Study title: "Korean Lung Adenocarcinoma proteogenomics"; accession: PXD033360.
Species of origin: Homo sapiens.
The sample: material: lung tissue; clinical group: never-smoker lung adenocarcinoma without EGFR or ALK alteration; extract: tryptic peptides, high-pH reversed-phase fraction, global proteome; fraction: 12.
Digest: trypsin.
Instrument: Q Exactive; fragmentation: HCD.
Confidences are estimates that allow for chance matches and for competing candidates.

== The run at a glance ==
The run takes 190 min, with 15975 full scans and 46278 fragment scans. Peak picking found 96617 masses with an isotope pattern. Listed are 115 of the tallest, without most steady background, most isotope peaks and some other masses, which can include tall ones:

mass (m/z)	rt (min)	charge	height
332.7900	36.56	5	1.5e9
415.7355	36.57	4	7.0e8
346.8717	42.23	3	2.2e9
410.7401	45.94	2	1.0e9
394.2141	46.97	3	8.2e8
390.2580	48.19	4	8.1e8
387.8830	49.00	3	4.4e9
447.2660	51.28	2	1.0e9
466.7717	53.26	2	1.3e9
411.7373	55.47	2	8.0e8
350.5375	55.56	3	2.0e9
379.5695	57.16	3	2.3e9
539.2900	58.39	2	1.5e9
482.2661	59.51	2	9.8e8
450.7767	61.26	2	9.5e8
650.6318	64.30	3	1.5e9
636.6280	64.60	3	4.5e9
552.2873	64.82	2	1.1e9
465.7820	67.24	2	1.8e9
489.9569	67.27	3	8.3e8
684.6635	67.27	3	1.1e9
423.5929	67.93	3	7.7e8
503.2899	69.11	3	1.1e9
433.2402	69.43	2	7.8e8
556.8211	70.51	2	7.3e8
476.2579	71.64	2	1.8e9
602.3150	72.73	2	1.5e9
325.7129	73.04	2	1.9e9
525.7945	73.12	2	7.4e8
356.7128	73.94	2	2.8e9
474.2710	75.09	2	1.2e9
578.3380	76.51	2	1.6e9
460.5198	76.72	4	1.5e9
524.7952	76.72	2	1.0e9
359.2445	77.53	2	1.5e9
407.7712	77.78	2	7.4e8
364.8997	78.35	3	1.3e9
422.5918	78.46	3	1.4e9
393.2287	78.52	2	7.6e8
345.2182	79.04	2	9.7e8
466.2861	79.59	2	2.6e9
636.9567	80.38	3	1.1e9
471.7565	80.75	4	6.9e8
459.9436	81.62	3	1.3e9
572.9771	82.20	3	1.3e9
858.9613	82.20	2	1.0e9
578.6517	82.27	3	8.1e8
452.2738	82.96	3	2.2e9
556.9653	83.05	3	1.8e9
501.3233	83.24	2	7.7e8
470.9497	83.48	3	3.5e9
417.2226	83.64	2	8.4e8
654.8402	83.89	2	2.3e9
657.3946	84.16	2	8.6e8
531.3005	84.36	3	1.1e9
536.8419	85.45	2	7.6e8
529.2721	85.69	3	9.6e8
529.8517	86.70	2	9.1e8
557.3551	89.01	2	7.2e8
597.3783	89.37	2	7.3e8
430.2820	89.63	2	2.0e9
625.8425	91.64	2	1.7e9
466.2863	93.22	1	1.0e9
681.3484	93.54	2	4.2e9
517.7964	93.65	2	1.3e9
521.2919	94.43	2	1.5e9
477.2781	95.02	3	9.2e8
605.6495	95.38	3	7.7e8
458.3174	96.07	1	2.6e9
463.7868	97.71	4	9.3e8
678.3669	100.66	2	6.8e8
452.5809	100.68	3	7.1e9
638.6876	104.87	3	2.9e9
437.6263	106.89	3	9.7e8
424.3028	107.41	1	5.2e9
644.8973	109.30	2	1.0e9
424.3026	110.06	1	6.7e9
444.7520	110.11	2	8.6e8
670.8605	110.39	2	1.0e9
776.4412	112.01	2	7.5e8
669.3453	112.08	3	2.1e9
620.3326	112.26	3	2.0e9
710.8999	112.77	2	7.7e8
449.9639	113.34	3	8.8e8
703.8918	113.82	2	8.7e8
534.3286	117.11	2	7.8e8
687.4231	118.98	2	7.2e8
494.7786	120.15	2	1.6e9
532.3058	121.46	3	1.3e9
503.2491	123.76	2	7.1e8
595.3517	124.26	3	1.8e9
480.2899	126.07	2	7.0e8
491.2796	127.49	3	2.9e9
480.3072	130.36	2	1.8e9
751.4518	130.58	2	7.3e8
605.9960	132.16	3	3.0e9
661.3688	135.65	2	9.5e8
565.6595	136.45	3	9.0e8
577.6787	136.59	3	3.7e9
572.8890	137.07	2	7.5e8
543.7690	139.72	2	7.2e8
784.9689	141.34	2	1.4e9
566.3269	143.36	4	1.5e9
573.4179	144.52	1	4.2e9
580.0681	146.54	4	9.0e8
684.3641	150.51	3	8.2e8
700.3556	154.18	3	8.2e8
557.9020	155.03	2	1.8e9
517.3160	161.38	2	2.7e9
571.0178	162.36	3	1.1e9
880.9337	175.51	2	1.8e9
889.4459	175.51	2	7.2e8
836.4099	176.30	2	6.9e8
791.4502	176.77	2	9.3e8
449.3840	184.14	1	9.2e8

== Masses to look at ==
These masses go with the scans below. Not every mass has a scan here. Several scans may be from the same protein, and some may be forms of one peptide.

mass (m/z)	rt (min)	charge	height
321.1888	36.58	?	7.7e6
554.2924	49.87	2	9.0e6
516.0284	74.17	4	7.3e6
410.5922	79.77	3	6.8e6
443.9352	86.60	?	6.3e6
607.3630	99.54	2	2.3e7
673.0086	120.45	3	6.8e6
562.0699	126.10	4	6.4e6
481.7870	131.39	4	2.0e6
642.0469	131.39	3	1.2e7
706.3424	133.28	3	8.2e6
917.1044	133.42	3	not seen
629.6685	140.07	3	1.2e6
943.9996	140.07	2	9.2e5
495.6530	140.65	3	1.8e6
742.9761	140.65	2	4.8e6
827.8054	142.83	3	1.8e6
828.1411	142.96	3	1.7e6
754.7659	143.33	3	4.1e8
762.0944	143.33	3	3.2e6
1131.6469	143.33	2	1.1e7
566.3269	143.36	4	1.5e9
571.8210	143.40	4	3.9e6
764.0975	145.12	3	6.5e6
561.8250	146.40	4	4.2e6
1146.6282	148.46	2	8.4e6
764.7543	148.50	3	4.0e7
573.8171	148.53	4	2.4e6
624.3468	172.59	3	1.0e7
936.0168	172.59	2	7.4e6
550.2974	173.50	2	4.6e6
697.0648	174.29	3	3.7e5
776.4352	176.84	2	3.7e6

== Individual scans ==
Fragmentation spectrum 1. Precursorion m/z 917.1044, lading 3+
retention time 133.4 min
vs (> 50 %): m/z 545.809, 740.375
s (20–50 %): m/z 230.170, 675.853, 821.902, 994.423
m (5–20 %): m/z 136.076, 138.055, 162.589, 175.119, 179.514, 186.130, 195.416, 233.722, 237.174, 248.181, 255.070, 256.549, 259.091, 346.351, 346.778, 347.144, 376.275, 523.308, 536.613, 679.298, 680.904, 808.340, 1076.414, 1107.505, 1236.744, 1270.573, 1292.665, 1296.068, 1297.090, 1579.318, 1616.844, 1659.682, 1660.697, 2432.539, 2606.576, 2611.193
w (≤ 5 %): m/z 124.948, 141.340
Putative peptide: [TMT6plex]-SK[TMT6plex]TEADMEEYIWENSSSER - 0.90
Protein: Small ribosomal subunit protein mS35 (MRPS35, P82673)
Ion assignments: 136.076: imm. Y | 175.119: y1 | 230.170: whole tag | 259.091: int. EE | 545.809: b6^2 | 675.853: b8^2 | 679.298: y6 | 740.375: b9^2 | 808.340: y7 | 821.902: b10^2 | 994.423: y8 | 1107.505: y9 | 1270.573: y10 | 1659.682: y13 | 1660.697: y13+i

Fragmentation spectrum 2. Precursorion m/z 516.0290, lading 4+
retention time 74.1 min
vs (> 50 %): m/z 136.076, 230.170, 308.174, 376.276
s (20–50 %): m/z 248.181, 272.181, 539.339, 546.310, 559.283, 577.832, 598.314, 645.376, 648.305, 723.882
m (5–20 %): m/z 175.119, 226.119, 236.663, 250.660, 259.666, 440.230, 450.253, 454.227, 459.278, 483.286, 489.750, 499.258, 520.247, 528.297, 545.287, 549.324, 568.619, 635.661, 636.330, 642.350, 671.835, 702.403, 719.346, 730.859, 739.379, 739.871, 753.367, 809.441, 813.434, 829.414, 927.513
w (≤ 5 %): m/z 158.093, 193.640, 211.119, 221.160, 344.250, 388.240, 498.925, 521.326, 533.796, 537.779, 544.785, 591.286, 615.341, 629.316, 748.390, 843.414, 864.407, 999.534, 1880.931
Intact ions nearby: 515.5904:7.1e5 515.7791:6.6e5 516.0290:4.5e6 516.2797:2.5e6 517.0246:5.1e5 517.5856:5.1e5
Putative peptide: [TMT6plex]-RNDYEARPQYYK[TMT6plex] - 0.99
Protein: Protein diaphanous homolog 1 (DIAPH1, O60610)
Ion assignments: 136.076: imm. Y | 193.640: b1^2 | 226.119: int. PQ | 230.170: whole tag | 250.660: b2^2 | 308.174: b3^2 | 376.276: y1 | 454.227: b5^2 | 483.286: b2-17 | 489.750: b6^2 | 521.326: y2-18 | 533.796: y6-17^2 | 539.339: y2 | 545.287: int. RPQY | 559.283: y11^3 | 577.832: y7^2 | 598.314: b3-17 | 615.341: b3 | 642.350: y8^2 | 671.835: b9-17^2 | 702.403: y3 | 723.882: y9^2 | 753.367: b10-17^2 | 813.434: y4-17 | 829.414: y11-18^2 | 843.414: b11^2 | 927.513: y5

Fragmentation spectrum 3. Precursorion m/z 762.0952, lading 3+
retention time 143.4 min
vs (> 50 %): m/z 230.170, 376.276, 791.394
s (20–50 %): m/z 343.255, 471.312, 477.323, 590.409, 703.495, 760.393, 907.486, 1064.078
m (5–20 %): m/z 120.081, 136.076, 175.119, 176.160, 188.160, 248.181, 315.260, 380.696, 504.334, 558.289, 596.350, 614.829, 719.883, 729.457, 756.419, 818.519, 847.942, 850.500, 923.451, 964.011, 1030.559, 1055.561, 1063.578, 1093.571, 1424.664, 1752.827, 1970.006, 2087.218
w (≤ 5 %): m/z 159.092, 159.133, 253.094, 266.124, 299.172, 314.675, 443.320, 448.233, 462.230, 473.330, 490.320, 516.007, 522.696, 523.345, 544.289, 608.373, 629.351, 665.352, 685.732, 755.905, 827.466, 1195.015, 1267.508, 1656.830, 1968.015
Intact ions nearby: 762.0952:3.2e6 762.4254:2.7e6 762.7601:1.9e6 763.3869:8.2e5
Putative peptide: [TMT6plex]-LQHLENELTHDIITK[TMT6plex] and a sodium ion in place of a proton (+21.982 Da), position not fixed by the fragments - 0.90
Protein: Alpha-1-antitrypsin (SERPINA1, P01009)
Ion assignments: 230.170: whole tag | 253.094: int. HD | 266.124: int. QH | 315.260: a1 | 343.255: b1 | 376.276: y1 | 443.320: a2 | 471.312: b2 | 477.323: y2 | 558.289: b7^2 | 590.409: y3 | 608.373: b3 | 614.829: b8^2 | 665.352: b9^2 | 703.495: y4 | 756.419: parent-17^3 | 791.394: b11^2 | 818.519: y5 | 847.942: b12^2 | 850.500: b5 | 907.486: y13^2

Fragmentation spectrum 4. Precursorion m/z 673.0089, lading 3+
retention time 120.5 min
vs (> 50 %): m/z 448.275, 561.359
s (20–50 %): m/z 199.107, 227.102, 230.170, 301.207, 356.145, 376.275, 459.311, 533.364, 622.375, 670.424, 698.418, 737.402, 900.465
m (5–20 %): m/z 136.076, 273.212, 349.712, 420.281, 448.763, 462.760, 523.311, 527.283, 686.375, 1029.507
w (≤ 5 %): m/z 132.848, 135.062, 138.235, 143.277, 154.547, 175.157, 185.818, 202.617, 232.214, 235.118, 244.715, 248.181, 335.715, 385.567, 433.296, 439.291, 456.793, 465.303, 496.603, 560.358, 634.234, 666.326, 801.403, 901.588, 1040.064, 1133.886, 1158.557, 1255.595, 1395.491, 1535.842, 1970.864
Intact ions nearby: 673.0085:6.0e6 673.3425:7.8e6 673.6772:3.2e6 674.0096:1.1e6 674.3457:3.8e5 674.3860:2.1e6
Putative peptide: [TMT6plex]-AFLHPEEYDYM[Oxidation]K[TMT6plex] - 0.99
Protein: Calumenin (CALU, O43852)
Ion assignments: 136.076: imm. Y | 199.107: int. PE-28 | 227.102: int. PE | 230.170: whole tag | 235.118: int. HP | 273.212: a1 | 301.207: b1 | 349.712: b4^2 | 356.145: int. PEE | 376.275: y1 | 420.281: a2 | 448.275: b2 | 459.311: y2-64 | 462.760: b6^2 | 523.311: y2 | 527.283: b7^2 | 533.364: a3 | 561.359: b3 | 622.375: y3-64 | 634.234: int. PEEYD | 666.326: b9^2 | 670.424: a4 | 686.375: y3 | 698.418: b4 | 737.402: y4-64 | 801.403: y4 | 900.465: y5-64 | 1029.507: y6-64 | 1158.557: y7-64 | 1255.595: y8-64

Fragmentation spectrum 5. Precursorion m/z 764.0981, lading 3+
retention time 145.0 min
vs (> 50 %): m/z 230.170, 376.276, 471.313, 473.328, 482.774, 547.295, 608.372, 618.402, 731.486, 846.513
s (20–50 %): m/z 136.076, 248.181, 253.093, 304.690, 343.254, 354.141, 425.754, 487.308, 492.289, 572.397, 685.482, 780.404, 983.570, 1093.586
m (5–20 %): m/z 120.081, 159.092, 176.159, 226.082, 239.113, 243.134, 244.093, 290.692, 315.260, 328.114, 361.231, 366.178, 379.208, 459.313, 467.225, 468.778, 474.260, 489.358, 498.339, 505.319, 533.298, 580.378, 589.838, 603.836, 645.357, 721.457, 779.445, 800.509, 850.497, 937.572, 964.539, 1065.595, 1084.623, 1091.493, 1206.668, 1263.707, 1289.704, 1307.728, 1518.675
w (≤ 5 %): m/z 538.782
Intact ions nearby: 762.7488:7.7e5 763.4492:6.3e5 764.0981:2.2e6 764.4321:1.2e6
Relative to scan 3, the neutral mass is about 6.01 Da heavier. Recurring here: scan 3's b1, b2, b3, b5 and y1.
Putative peptide: [TMT6plex]-LQHLENELTHDIIT[Formyl]K[TMT6plex] - 0.90
Protein: Alpha-1-antitrypsin (SERPINA1, P01009)
Ion assignments: 226.082: int. EN-18 | 230.170: whole tag | 239.113: int. TH | 243.134: int. LE | 244.093: int. EN | 253.093: int. HD | 304.690: b3^2 | 315.260: a1 | 343.254: b1 | 354.141: int. THD | 361.231: b4^2 | 366.178: int. HDI | 376.276: y1 | 379.208: int. QHL | 425.754: b5^2 | 467.225: int. LTHD | 471.313: b2 | 474.260: b6-17^2 | 482.774: b6^2 | 487.308: y2-18 | 492.289: y6^2 | 505.319: y2 | 538.782: b7-17^2 | 547.295: b7^2 | 580.378: a3 | 603.836: b8^2 | 608.372: b3 | 618.402: y3 | 645.357: b9-18^2 | 721.457: b4 | 731.486: y4 | 780.404: b11^2 | 846.513: y5 | 850.497: b5 | 964.539: b6 | 983.570: y6 | 1065.595: a7 | 1084.623: y7 | 1093.586: b7 | 1206.668: b8 | 1289.704: b9-18

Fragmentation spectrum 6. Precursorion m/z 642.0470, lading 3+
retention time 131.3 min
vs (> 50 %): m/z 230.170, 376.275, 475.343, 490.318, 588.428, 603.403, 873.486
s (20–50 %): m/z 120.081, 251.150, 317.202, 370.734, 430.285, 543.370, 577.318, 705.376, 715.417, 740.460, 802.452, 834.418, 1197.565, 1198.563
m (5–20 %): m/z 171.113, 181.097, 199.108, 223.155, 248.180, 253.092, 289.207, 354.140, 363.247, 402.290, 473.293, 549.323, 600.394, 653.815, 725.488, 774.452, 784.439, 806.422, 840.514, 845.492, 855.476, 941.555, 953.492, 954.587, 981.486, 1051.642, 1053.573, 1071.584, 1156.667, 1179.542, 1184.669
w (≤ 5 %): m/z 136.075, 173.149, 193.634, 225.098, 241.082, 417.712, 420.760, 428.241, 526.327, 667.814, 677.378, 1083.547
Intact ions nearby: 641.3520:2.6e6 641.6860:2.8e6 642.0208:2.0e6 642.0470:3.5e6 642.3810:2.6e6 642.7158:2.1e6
Putative peptide: [TMT6plex]-SLLGDSAPTLHLNK[TMT6plex] - 0.99
Protein: Arf-GAP domain and FG repeat-containing protein 1 (AGFG1, P52594)
Ion assignments: 171.113: int. LG | 181.097: int. PT-18 | 199.108: int. PT | 223.155: int. LH-28 | 230.170: whole tag | 251.150: int. LH | 289.207: a1 | 317.202: b1 | 370.734: y4^2 | 376.275: y1 | 402.290: a2 | 430.285: b2 | 473.293: y2-17 | 490.318: y2 | 526.327: y7^2 | 543.370: b3 | 600.394: b4 | 603.403: y3 | 715.417: b5 | 740.460: y4 | 774.452: a6 | 784.439: b6-18 | 802.452: b6 | 845.492: a7 | 855.476: b7-18 | 873.486: b7 | 954.587: y6 | 1051.642: y7 | 1053.573: b9-18 | 1071.584: b9 | 1184.669: b10
Probably co-isolated: [TMT6plex]-SPYQEFTDHLVK[TMT6plex]/3 at m/z 641.35, with 475.343: y2 | 577.318: b3 | 588.428: y3 | 705.376: b4 | 725.488: y4 | 834.418: b5 | 840.514: y5 | 941.555: y6 | 981.486: b6 | 1197.565: b8

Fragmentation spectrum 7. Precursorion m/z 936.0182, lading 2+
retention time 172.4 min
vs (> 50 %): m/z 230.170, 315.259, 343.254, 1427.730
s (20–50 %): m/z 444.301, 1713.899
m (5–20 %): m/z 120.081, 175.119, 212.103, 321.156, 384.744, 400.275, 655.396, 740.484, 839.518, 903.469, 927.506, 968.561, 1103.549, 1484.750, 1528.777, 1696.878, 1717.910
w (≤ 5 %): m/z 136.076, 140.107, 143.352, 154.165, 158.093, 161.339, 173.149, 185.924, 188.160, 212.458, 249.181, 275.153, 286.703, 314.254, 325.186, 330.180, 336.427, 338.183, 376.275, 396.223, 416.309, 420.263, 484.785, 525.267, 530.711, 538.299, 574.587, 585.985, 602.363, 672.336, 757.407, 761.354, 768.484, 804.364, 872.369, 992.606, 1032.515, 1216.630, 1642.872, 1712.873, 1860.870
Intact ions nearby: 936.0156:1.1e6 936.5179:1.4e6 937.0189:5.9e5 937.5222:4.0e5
Putative peptide: [TMT6plex]-ITPNLAEFAFSLYR - 0.99
Protein: Alpha-1-antitrypsin (SERPINA1, P01009)
Ion assignments: 120.081: imm. F | 136.076: imm. Y | 158.093: y1-17 | 175.119: y1 | 212.103: int. PN | 230.170: whole tag | 315.259: a1 | 321.156: y2-17 | 325.186: int. PNL | 338.183: y2 | 343.254: b1 | 396.223: int. PNLA | 416.309: a2 | 444.301: b2 | 525.267: int. PNLAE | 538.299: y4 | 655.396: b4 | 672.336: int. PNLAEF | 740.484: a5 | 768.484: b5 | 839.518: b6 | 903.469: y7 | 927.506: parent-17^2 | 968.561: b7 | 1032.515: y8 | 1103.549: y9 | 1216.630: y10 | 1427.730: y12 | 1528.777: y13

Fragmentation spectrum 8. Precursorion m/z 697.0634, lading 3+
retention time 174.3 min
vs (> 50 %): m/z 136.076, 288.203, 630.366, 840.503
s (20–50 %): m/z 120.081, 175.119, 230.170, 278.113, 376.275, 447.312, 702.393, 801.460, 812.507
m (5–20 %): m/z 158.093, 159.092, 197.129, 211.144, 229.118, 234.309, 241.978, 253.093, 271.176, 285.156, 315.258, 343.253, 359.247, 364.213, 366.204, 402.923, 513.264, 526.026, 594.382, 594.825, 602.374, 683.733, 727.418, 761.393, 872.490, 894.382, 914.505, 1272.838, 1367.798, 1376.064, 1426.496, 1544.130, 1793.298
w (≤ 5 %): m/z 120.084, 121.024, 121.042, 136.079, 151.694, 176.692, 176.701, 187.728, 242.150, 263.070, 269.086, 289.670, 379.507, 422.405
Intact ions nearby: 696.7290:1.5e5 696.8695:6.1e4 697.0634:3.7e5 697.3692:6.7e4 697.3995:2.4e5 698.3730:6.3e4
Putative peptide: [TMT6plex]-ITGEPLYNAVVWLDLR at M+1 - 0.90 / [TMT6plex]-LTGEPLYNAVVWLDLR at M+1 - 0.10
Leucine and isoleucine cannot be told apart here.
Protein: Glycerol kinase (GK, P32189) (or a close relative)
Ion assignments for the first candidate: 136.076: imm. Y | 158.093: y1-17 | 159.092: imm. W | 175.119: y1 | 211.144: int. PL | 229.118: int. LD | 230.170: whole tag | 271.176: y2-17 | 278.113: int. YN | 285.156: int. NAV | 288.203: y2 | 315.258: a1 | 343.253: b1 | 602.374: a4 | 630.366: b4 | 702.393: y5 | 727.418: b5 | 801.460: y6 | 812.507: a6 | 840.503: b6

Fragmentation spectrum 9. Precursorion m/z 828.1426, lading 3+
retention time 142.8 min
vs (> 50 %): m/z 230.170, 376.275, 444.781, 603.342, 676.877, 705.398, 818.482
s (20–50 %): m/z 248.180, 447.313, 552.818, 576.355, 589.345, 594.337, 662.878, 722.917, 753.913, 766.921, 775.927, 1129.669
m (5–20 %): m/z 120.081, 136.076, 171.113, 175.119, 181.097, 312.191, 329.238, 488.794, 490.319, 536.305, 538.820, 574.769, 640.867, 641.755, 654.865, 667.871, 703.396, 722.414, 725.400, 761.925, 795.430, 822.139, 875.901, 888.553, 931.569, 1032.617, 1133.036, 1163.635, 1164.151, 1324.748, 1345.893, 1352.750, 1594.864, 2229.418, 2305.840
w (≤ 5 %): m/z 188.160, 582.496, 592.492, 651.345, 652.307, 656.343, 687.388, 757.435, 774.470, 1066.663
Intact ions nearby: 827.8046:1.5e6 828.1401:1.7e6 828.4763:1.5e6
Putative peptide: [TMT6plex]-VSK[TMT6plex]N[Deamidated]SETFPTILEEAK[TMT6plex] at M+1 - 0.90
Protein: Protein diaphanous homolog 1 (DIAPH1, O60610)
Ion assignments: 120.081: imm. F | 230.170: whole tag | 312.191: int. PTI | 329.238: b1 | 376.275: y1 | 444.781: b4^2 | 447.313: y2 | 552.818: b6^2 | 576.355: y3 | 594.337: b7-18^2 | 603.342: b7^2 | 667.871: b8-18^2 | 676.877: b8^2 | 687.388: y4-18 | 705.398: y4 | 725.400: b9^2 | 753.913: y11^2 | 766.921: b10-18^2 | 775.927: b10^2 | 818.482: y5 | 888.553: b4 | 931.569: y6 | 1032.617: y7 | 1129.669: y8 | 1324.748: a8 | 1352.750: b8

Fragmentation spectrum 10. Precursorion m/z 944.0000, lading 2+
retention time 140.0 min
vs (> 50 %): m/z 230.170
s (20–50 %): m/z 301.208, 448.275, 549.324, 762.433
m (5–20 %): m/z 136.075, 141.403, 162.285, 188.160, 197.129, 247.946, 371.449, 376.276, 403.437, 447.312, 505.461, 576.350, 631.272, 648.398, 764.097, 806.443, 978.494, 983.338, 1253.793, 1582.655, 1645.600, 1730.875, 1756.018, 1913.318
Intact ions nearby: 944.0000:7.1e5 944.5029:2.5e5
Putative peptide: [TMT6plex]-AFTVNFGDTEEAK[TMT6plex] - 0.99
Protein: Alpha-1-antitrypsin (SERPINA1, P01009)
Ion assignments: 230.170: whole tag | 301.208: b1 | 376.276: y1 | 447.312: y2 | 448.275: b2 | 549.324: b3 | 576.350: y3 | 648.398: b4 | 762.433: b5 | 806.443: y5 | 978.494: y7

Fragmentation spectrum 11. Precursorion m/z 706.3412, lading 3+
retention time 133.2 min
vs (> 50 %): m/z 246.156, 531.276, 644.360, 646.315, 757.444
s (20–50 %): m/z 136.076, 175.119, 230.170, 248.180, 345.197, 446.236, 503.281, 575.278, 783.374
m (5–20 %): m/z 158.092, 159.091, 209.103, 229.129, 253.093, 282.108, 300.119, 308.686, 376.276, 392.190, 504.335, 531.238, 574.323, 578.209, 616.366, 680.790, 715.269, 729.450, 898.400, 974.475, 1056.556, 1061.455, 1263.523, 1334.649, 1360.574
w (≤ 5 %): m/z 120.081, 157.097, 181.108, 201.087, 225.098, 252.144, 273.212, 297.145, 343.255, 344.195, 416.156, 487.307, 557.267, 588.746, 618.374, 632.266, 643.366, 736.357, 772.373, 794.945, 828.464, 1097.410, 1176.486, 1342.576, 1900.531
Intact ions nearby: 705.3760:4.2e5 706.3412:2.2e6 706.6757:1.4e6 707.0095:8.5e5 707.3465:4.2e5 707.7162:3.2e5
Putative peptide: [TMT6plex]-DWILPSDYDHAEAEAR - 0.99
Protein: Calumenin (CALU, O43852)
Ion assignments: 136.076: imm. Y | 158.092: y1-17 | 159.091: imm. W | 175.119: y1 | 181.108: int. HA-28 | 201.087: int. AE | 209.103: int. HA | 225.098: int. DH-28 | 229.129: y2-17 | 230.170: whole tag | 246.156: y2 | 253.093: int. DH | 282.108: int. PSD-18 | 300.119: int. PSD | 345.197: b1 | 392.190: y7^2 | 416.156: int. YDH | 446.236: y4 | 503.281: a2 | 531.238: y9^2 | 531.276: b2 | 557.267: y5-18 | 575.278: y5 | 578.209: int. PSDYD | 588.746: y10^2 | 616.366: a3 | 632.266: y11^2 | 644.360: b3 | 646.315: y6 | 680.790: y12^2 | 715.269: int. PSDYDH | 729.450: a4 | 736.357: b10^2 | 757.444: b4 | 783.374: y7 | 898.400: y8 | 1056.556: b7 | 1061.455: y9 | 1176.486: y10 | 1263.523: y11 | 1334.649: b9 | 1342.576: y12-18 | 1360.574: y12

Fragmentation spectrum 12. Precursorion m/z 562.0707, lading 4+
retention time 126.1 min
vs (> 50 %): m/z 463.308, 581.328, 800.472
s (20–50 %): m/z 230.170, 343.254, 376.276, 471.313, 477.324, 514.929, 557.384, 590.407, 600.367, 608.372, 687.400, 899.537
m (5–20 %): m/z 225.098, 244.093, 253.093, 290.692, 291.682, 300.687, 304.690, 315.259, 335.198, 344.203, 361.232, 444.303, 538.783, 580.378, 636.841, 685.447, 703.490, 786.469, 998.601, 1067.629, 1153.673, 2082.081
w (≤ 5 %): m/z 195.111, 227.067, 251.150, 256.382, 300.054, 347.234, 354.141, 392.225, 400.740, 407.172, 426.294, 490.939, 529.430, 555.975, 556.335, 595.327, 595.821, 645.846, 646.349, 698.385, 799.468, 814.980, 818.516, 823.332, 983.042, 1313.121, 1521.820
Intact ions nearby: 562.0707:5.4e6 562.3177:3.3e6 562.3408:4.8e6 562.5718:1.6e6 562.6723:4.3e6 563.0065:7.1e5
Relative to scan 3, this peptide measures about 39.01 Da lighter. Shared peaks include scan 3's b1, b2, b3, y1, y2, y3, y4 and y5. Moved by the same mass, divided by the ion's charge: scan 3's b7^2 to 538.783, b8^2 to 595.327, b9^2 to 645.846.
Putative peptide: [TMT6plex]-LQHLEN[Ammonia-loss]ELTHDIITK[TMT6plex] - 0.75
Protein: Alpha-1-antitrypsin (SERPINA1, P01009), if the peptide is right
Ion assignments: 230.170: whole tag | 304.690: b3^2 | 315.259: a1 | 343.254: b1 | 354.141: int. THD | 361.232: b4^2 | 376.276: y1 | 471.313: b2 | 477.324: y2 | 514.929: b11^3 | 538.783: b7^2 | 580.378: a3 | 590.407: y3 | 595.327: b8^2 | 608.372: b3 | 636.841: b9-18^2 | 645.846: b9^2 | 646.349: b9^2+i | 698.385: y10^2 | 703.490: y4 | 818.516: y5

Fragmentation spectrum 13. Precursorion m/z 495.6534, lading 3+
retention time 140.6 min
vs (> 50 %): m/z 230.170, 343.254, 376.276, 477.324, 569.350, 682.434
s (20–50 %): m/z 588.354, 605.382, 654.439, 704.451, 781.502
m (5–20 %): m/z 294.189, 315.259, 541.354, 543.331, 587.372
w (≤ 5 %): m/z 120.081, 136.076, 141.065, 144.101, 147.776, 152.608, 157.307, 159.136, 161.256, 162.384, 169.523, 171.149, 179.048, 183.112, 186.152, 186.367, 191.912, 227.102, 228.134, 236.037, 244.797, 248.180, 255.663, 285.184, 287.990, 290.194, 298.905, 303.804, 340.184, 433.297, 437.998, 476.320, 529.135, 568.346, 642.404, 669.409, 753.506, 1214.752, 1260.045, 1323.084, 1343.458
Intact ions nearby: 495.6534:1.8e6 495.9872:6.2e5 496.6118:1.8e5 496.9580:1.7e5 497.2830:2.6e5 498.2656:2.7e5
Putative peptide: [TMT6plex]-LPEIVVQTK[TMT6plex] - 0.99
Protein: Probable D-lactate dehydrogenase, mitochondrial (LDHD, Q86WU2)
Ion assignments: 227.102: int. PE | 228.134: int. VQ | 230.170: whole tag | 294.189: y3-18^2 | 315.259: a1 | 340.184: int. PEI | 343.254: b1 | 376.276: y1 | 477.324: y2 | 541.354: a3 | 569.350: b3 | 587.372: y3-18 | 588.354: y3-17 | 605.382: y3 | 654.439: a4 | 682.434: b4 | 704.451: y4 | 753.506: a5 | 781.502: b5

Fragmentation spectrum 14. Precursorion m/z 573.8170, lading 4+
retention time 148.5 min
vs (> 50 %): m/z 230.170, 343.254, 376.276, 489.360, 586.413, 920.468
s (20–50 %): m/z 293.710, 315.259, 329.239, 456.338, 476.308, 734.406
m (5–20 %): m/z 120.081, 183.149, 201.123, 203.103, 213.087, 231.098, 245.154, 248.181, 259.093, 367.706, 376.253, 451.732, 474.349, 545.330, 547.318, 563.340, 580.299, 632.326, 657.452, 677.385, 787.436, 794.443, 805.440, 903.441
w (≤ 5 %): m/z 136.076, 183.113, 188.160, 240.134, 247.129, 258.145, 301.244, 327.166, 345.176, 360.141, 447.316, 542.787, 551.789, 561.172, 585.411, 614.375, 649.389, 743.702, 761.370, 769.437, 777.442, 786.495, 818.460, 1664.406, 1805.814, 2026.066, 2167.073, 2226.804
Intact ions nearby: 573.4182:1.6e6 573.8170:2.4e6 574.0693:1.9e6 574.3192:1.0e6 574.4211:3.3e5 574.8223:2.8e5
Putative peptide: [TMT6plex]-VFSNGADLSGVTEEAPLK[TMT6plex] - 0.99
Protein: Alpha-1-antitrypsin (SERPINA1, P01009)
Ion assignments: 120.081: imm. F | 183.113: int. LS-18 | 201.123: int. LS | 203.103: int. TE-28 | 213.087: int. TE-18 | 230.170: whole tag | 231.098: int. TE | 240.134: int. LSG-18 | 258.145: int. LSG | 259.093: int. EE | 293.710: y3^2 | 301.244: a1 | 329.239: b1 | 345.176: int. SGVT | 360.141: int. TEE | 376.276: y1 | 476.308: b2 | 489.360: y2 | 545.330: b3-18 | 563.340: b3 | 586.413: y3 | 649.389: a4 | 657.452: y4 | 677.385: b4 | 734.406: b5 | 777.442: a6 | 786.495: y5 | 787.436: b6-18 | 805.440: b6 | 903.441: b7-17 | 920.468: b7

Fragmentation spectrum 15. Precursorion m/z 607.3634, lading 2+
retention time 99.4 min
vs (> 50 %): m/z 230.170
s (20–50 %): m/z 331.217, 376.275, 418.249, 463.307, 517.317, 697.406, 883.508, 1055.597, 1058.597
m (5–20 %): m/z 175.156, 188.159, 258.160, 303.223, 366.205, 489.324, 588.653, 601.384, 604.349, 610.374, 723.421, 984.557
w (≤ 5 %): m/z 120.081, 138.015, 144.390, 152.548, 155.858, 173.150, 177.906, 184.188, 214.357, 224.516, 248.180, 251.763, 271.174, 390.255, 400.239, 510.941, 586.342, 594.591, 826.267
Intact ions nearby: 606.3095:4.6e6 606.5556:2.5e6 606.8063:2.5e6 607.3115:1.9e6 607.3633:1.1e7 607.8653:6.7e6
Putative peptide: [TMT6plex]-TSVSFSK[TMT6plex] - 0.99
Protein: Guanine nucleotide-binding protein G(I)/G(S)/G(T) subunit beta-1 (GNB1, P62873)
Ion assignments: 120.081: imm. F | 230.170: whole tag | 303.223: a1 | 331.217: b1 | 376.275: y1 | 390.255: a2 | 400.239: b2-18 | 418.249: b2 | 463.307: y2 | 489.324: a3 | 517.317: b3 | 586.342: b4-18 | 604.349: b4 | 610.374: y3 | 697.406: y4 | 883.508: y6

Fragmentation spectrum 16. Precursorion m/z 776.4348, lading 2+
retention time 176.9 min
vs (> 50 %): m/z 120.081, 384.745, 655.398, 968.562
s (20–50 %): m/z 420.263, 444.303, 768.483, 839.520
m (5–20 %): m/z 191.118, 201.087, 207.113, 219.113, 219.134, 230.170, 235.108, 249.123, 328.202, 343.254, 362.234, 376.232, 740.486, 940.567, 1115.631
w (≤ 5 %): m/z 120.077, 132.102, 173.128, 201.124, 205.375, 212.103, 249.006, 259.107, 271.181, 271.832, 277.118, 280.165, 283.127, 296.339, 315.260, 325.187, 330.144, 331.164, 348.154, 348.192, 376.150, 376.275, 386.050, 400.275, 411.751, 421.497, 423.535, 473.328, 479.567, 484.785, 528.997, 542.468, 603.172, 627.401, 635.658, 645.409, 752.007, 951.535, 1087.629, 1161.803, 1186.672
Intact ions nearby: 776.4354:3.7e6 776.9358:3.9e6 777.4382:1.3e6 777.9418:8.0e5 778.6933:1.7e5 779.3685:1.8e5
Relative to scan 7, this peptide measures about 319.17 Da lighter. The peaks in common include that scan's b1, b2, b4, b5, b6 and b7. Moved by the same mass: that scan's y4 to 219.134 (y2 here).
Putative peptide: [TMT6plex]-ITPNLAEFAFSL - 0.99
Protein: Alpha-1-antitrypsin (SERPINA1, P01009)
Ion assignments: 120.081: imm. F | 132.102: y1 | 191.118: int. FA-28 | 201.087: int. AE | 201.124: y2-18 | 207.113: int. FS-28 | 212.103: int. PN | 219.113: int. FA | 219.134: y2 | 230.170: whole tag | 235.108: int. FS | 249.123: int. EF-28 | 259.107: int. EF-18 | 277.118: int. EF | 315.260: a1 | 325.187: int. PNL | 330.144: int. AEF-18 | 343.254: b1 | 348.154: int. AEF | 348.192: y3-18 | 444.303: b2 | 627.401: a4 | 655.398: b4 | 740.486: a5 | 768.483: b5 | 839.520: b6 | 940.567: a7 | 951.535: b7-17 | 968.562: b7 | 1115.631: b8 | 1186.672: b9

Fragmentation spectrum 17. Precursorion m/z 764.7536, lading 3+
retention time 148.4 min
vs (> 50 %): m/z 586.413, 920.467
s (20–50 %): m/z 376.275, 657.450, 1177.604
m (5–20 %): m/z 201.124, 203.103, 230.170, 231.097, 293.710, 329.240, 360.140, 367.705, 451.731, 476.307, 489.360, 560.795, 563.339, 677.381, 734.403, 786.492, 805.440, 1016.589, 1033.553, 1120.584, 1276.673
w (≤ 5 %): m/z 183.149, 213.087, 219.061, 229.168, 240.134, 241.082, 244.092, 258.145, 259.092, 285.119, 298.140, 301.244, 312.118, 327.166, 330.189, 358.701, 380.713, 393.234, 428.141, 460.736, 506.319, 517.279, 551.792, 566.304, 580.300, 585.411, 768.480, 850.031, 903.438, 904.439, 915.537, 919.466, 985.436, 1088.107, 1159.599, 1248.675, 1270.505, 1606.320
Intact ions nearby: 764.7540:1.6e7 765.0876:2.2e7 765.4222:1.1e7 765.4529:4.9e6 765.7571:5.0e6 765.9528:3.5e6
The same neutral mass as scan 14, in a different charge state and at about the same time. Recurring here: that scan's b6, b7, y1, y2, y3, y3^2, y4 and y5.
Putative peptide: [TMT6plex]-VFSNGADLSGVTEEAPLK[TMT6plex] - 0.99
Protein: Alpha-1-antitrypsin (SERPINA1, P01009)
Ion assignments: 201.124: int. LS | 203.103: int. TE-28 | 213.087: int. TE-18 | 230.170: whole tag | 231.097: int. TE | 240.134: int. LSG-18 | 241.082: int. EE-18 | 244.092: int. GAD | 258.145: int. LSG | 259.092: int. EE | 293.710: y3^2 | 298.140: int. EAP | 301.244: a1 | 329.240: b1 | 360.140: int. TEE | 376.275: y1 | 476.307: b2 | 489.360: y2 | 563.339: b3 | 586.413: y3 | 657.450: y4 | 677.381: b4 | 734.403: b5 | 768.480: y5-18 | 786.492: y5 | 805.440: b6 | 903.438: b7-17 | 904.439: b7-17+i | 915.537: y6 | 920.467: b7 | 1016.589: y7 | 1033.553: b8 | 1120.584: b9 | 1159.599: b10-18 | 1177.604: b10 | 1248.675: a11 | 1276.673: b11

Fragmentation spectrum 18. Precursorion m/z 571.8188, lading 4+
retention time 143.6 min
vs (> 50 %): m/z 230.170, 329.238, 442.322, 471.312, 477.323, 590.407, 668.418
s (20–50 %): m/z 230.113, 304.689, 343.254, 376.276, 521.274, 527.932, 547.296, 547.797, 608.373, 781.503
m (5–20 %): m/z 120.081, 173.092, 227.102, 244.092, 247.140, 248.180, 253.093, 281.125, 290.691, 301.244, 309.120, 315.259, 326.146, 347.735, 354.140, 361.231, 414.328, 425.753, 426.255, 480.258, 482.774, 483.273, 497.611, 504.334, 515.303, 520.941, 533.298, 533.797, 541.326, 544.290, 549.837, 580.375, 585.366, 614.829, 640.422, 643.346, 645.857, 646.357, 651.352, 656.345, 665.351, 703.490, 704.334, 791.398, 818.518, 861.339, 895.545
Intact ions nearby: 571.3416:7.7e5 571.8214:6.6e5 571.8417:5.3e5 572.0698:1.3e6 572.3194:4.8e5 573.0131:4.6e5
The same neutral mass as scan 3, at another charge and at about the same time. The peaks in common include scan 3's b8^2, b9^2, b11^2, y1, y2, y3, y4 and y5.
Putative peptide: [TMT6plex]-LQHLENELTHDIITK[TMT6plex] with a sodium ion in place of a proton (+21.982 Da); the site is not settled - 0.90
Protein: Alpha-1-antitrypsin (SERPINA1, P01009)
Ion assignments: 230.170: whole tag | 304.689: b3^2 | 315.259: a1 | 343.254: b1 | 354.140: int. THD | 361.231: b4^2 | 376.276: y1 | 425.753: b5^2 | 471.312: b2 | 477.323: y2 | 482.774: b6^2 | 527.932: b11^3 | 580.375: a3 | 590.407: y3 | 608.373: b3 | 614.829: b8^2 | 656.345: b9-18^2 | 665.351: b9^2 | 703.490: y4 | 791.398: b11^2 | 818.518: y5

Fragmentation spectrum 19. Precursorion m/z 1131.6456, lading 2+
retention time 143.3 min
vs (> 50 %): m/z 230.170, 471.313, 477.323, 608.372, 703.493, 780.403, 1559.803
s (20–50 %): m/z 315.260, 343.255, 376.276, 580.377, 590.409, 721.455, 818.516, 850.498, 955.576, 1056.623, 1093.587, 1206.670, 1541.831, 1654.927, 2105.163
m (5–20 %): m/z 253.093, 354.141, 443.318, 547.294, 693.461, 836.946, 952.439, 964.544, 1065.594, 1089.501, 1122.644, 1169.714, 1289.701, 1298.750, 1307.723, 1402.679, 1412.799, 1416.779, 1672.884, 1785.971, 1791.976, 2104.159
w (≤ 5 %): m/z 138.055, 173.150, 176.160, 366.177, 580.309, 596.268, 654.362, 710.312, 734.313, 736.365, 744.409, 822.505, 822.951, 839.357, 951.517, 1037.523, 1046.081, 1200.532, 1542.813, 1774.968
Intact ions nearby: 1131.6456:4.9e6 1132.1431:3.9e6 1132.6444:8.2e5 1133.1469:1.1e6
Compared with scan 18, this peptide measures about 21.97 Da lighter. The peaks in common include scan 18's b1, b2, b3, y1, y2, y3, y4 and y5. Moved by the same mass, divided by the ion's charge: that scan's b9^2 to 654.362, b11^2 to 780.403.
Putative peptide: [TMT6plex]-LQHLENELTHDIITK[TMT6plex] - 0.99
Protein: Alpha-1-antitrypsin (SERPINA1, P01009)
Ion assignments: 230.170: whole tag | 253.093: int. HD | 315.260: a1 | 343.255: b1 | 354.141: int. THD | 366.177: int. HDI | 376.276: y1 | 443.318: a2 | 471.313: b2 | 477.323: y2 | 547.294: b7^2 | 580.377: a3 | 590.409: y3 | 608.372: b3 | 654.362: b9^2 | 693.461: a4 | 703.493: y4 | 721.455: b4 | 780.403: b11^2 | 818.516: y5 | 822.505: a5 | 836.946: b12^2 | 850.498: b5 | 951.517: y14-18^2 | 955.576: y6 | 964.544: b6 | 1056.623: y7 | 1065.594: a7 | 1093.587: b7 | 1122.644: parent-18^2 | 1169.714: y8 | 1206.670: b8 | 1289.701: b9-18 | 1298.750: y9 | 1307.723: b9 | 1412.799: y10 | 1541.831: y11 | 1559.803: b11 | 1654.927: y12 | 1672.884: b12 | 1774.968: y13-17 | 1785.971: b13 | 1791.976: y13

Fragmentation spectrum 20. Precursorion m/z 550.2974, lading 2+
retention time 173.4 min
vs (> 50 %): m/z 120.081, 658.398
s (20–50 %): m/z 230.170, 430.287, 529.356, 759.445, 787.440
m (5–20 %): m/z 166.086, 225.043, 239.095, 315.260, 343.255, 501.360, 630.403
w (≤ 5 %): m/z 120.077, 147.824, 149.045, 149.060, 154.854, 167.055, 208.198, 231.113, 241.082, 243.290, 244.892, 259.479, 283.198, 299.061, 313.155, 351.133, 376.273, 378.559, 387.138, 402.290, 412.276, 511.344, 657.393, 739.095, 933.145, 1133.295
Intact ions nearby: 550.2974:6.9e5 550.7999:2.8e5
Putative peptide: [TMT6plex]-LSVEEFF - 0.99
Protein: Protein diaphanous homolog 1 (DIAPH1, O60610)
Ion assignments: 120.081: imm. F | 166.086: y1 | 230.170: whole tag | 313.155: y2 | 315.260: a1 | 343.255: b1 | 402.290: a2 | 412.276: b2-18 | 430.287: b2 | 501.360: a3 | 511.344: b3-18 | 529.356: b3 | 630.403: a4 | 658.398: b4 | 759.445: a5 | 787.440: b5

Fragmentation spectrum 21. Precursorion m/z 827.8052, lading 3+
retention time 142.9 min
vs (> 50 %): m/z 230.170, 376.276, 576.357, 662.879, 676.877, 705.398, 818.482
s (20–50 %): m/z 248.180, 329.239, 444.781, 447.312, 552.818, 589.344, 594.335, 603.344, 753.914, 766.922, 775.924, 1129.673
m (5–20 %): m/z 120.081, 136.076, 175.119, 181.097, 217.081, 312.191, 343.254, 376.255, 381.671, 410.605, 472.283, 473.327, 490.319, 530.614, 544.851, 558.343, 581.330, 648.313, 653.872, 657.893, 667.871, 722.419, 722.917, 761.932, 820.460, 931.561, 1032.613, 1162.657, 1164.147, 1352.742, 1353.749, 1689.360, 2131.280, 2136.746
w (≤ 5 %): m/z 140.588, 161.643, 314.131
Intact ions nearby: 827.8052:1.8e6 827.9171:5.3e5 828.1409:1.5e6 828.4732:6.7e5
Putative peptide: [TMT6plex]-VSK[TMT6plex]N[Deamidated]SETFPTILEEAK[TMT6plex] - 0.98
Protein: Protein diaphanous homolog 1 (DIAPH1, O60610)
Ion assignments: 120.081: imm. F | 217.081: int. SE | 230.170: whole tag | 312.191: int. PTI | 329.239: b1 | 376.276: y1 | 444.781: b4^2 | 447.312: y2 | 552.818: b6^2 | 558.343: y3-18 | 576.357: y3 | 594.335: b7-18^2 | 603.344: b7^2 | 667.871: b8-18^2 | 676.877: b8^2 | 705.398: y4 | 753.914: y11^2 | 766.922: b10-18^2 | 775.924: b10^2 | 818.482: y5 | 931.561: y6 | 1032.613: y7 | 1129.673: y8 | 1352.742: b8 | 1353.749: b8+i

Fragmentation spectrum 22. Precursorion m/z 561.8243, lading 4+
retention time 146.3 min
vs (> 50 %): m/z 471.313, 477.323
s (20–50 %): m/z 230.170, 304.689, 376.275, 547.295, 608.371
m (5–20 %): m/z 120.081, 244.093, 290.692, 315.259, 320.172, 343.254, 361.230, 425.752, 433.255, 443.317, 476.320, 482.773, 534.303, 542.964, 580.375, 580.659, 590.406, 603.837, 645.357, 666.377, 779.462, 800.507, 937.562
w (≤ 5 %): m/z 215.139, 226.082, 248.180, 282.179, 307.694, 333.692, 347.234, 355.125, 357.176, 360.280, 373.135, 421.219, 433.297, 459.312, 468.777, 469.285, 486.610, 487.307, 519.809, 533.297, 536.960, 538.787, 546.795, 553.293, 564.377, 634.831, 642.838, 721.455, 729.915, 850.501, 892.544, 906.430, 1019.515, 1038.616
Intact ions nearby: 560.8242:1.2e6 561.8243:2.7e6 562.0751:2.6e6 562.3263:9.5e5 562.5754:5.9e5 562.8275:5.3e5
Compared with scan 19, this peptide measures about 18.01 Da lighter. Shared peaks include scan 19's b2, b3, b4, b5, b7^2, y1, y2 and y3. Moved by the same mass: that scan's y5 to 800.507, y6 to 937.562, y7 to 1038.616.
Putative peptide: [TMT6plex]-LQHLENELTHD[Dehydrated]IITK[TMT6plex] - 0.85
Protein: Alpha-1-antitrypsin (SERPINA1, P01009)
Ion assignments: 215.139: int. LT | 226.082: int. EN-18 | 230.170: whole tag | 244.093: int. EN | 304.689: b3^2 | 315.259: a1 | 343.254: b1 | 355.125: int. ENE-18 | 357.176: int. LEN | 361.230: b4^2 | 373.135: int. ENE | 376.275: y1 | 425.752: b5^2 | 443.317: a2 | 459.312: y2-18 | 469.285: y6^2 | 471.313: b2 | 477.323: y2 | 482.773: b6^2 | 519.809: y7^2 | 538.787: b7-17^2 | 547.295: b7^2 | 580.375: a3 | 590.406: y3 | 603.837: b8^2 | 608.371: b3 | 645.357: b9-18^2 | 721.455: b4 | 800.507: y5 | 850.501: b5 | 937.562: y6 | 1038.616: y7

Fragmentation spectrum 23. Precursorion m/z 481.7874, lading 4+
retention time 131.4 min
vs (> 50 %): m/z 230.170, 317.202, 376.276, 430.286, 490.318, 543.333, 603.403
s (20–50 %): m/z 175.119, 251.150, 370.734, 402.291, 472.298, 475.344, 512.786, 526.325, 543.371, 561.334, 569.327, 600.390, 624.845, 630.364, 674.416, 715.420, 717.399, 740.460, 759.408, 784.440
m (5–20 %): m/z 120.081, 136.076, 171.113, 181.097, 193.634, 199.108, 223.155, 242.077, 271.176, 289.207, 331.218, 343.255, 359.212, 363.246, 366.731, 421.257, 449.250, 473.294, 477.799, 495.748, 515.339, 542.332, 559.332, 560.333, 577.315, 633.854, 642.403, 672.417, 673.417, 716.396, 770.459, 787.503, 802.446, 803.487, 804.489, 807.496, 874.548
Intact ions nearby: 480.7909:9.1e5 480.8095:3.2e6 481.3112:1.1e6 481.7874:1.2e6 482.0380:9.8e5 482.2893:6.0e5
The same neutral mass as scan 6, at another charge and at about the same time. Recurring here: that scan's b5, b6, y1, y2, y3, y4, y4^2 and y7^2.
Putative peptide: [TMT6plex]-SLLGDSAPTLHLNK[TMT6plex] - 0.99
Protein: Arf-GAP domain and FG repeat-containing protein 1 (AGFG1, P52594)
Ion assignments: 171.113: int. LG | 181.097: int. PT-18 | 199.108: int. PT | 223.155: int. LH-28 | 230.170: whole tag | 251.150: int. LH | 289.207: a1 | 317.202: b1 | 370.734: y4^2 | 376.276: y1 | 402.291: a2 | 430.286: b2 | 449.250: int. PTLH | 473.294: y2-17 | 477.799: y6^2 | 490.318: y2 | 526.325: y7^2 | 543.371: b3 | 600.390: b4 | 603.403: y3 | 715.420: b5 | 740.460: y4 | 784.440: b6-18 | 802.446: b6

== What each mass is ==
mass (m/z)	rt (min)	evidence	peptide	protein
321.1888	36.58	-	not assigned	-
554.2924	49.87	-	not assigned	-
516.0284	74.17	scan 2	[TMT6plex]-RNDYEARPQYYK[TMT6plex]	DIAPH1
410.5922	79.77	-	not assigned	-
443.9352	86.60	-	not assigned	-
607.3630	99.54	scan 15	[TMT6plex]-TSVSFSK[TMT6plex]	GNB1
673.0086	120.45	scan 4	[TMT6plex]-AFLHPEEYDYM[Oxidation]K[TMT6plex]	CALU
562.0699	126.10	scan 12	[TMT6plex]-LQHLEN[Ammonia-loss]ELTHDIITK[TMT6plex] (uncertain)	SERPINA1, if the peptide is right
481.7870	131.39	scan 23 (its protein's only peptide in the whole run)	[TMT6plex]-SLLGDSAPTLHLNK[TMT6plex]	AGFG1 (rests on one peptide)
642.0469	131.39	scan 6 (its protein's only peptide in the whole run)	[TMT6plex]-SLLGDSAPTLHLNK[TMT6plex]	AGFG1 (rests on one peptide)
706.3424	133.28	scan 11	[TMT6plex]-DWILPSDYDHAEAEAR	CALU
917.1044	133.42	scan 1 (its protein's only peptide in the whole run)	[TMT6plex]-SK[TMT6plex]TEADMEEYIWENSSSER	MRPS35 (rests on one peptide)
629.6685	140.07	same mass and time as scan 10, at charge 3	[TMT6plex]-AFTVNFGDTEEAK[TMT6plex]	SERPINA1
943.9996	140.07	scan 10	[TMT6plex]-AFTVNFGDTEEAK[TMT6plex]	SERPINA1
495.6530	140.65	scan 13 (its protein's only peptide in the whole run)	[TMT6plex]-LPEIVVQTK[TMT6plex]	LDHD (rests on one peptide)
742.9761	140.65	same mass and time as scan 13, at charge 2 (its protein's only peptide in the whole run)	[TMT6plex]-LPEIVVQTK[TMT6plex]	LDHD (rests on one peptide)
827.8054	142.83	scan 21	[TMT6plex]-VSK[TMT6plex]N[Deamidated]SETFPTILEEAK[TMT6plex]	DIAPH1
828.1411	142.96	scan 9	[TMT6plex]-VSK[TMT6plex]N[Deamidated]SETFPTILEEAK[TMT6plex] at M+1	DIAPH1
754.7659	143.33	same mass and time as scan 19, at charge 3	[TMT6plex]-LQHLENELTHDIITK[TMT6plex]	SERPINA1
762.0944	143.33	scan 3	[TMT6plex]-LQHLENELTHDIITK[TMT6plex] + a sodium ion in place of a proton (+21.982 Da) (site open)	SERPINA1
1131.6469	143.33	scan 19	[TMT6plex]-LQHLENELTHDIITK[TMT6plex]	SERPINA1
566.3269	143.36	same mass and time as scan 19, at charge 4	[TMT6plex]-LQHLENELTHDIITK[TMT6plex]	SERPINA1
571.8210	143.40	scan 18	[TMT6plex]-LQHLENELTHDIITK[TMT6plex], carrying a sodium ion in place of a proton (+21.982 Da) at an undetermined site	SERPINA1
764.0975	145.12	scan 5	[TMT6plex]-LQHLENELTHDIIT[Formyl]K[TMT6plex]	SERPINA1
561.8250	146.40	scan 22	[TMT6plex]-LQHLENELTHD[Dehydrated]IITK[TMT6plex]	SERPINA1
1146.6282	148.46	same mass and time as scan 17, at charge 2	[TMT6plex]-VFSNGADLSGVTEEAPLK[TMT6plex]	SERPINA1
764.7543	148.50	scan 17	[TMT6plex]-VFSNGADLSGVTEEAPLK[TMT6plex]	SERPINA1
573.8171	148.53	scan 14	[TMT6plex]-VFSNGADLSGVTEEAPLK[TMT6plex]	SERPINA1
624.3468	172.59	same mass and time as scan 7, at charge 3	[TMT6plex]-ITPNLAEFAFSLYR	SERPINA1
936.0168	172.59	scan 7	[TMT6plex]-ITPNLAEFAFSLYR	SERPINA1
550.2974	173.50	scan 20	[TMT6plex]-LSVEEFF	DIAPH1
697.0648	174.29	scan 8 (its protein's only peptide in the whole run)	[TMT6plex]-ITGEPLYNAVVWLDLR at M+1	GK (or a close relative) (rests on one peptide)
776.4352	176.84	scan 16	[TMT6plex]-ITPNLAEFAFSL	SERPINA1

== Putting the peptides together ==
- Scans 2, 9, 20 and 21: 3 peptides of Protein diaphanous homolog 1 (DIAPH1, O60610). These scans cover residues 421-432, 1129-1135 and 1250-1265 of its 1272 residues.
- Scans 3, 5, 7, 10, 14, 16, 17, 18, 19 and 22: 5 peptides of Alpha-1-antitrypsin (SERPINA1, P01009). These scans cover residues 50-63, 166-178, 284-298 and 335-352 of its 418 residues. Scan 12 may belong here too.
- Scans 4 and 11: 2 peptides of Calumenin (CALU, O43852). These scans cover residues 178-189 and 256-271 of its 315 residues.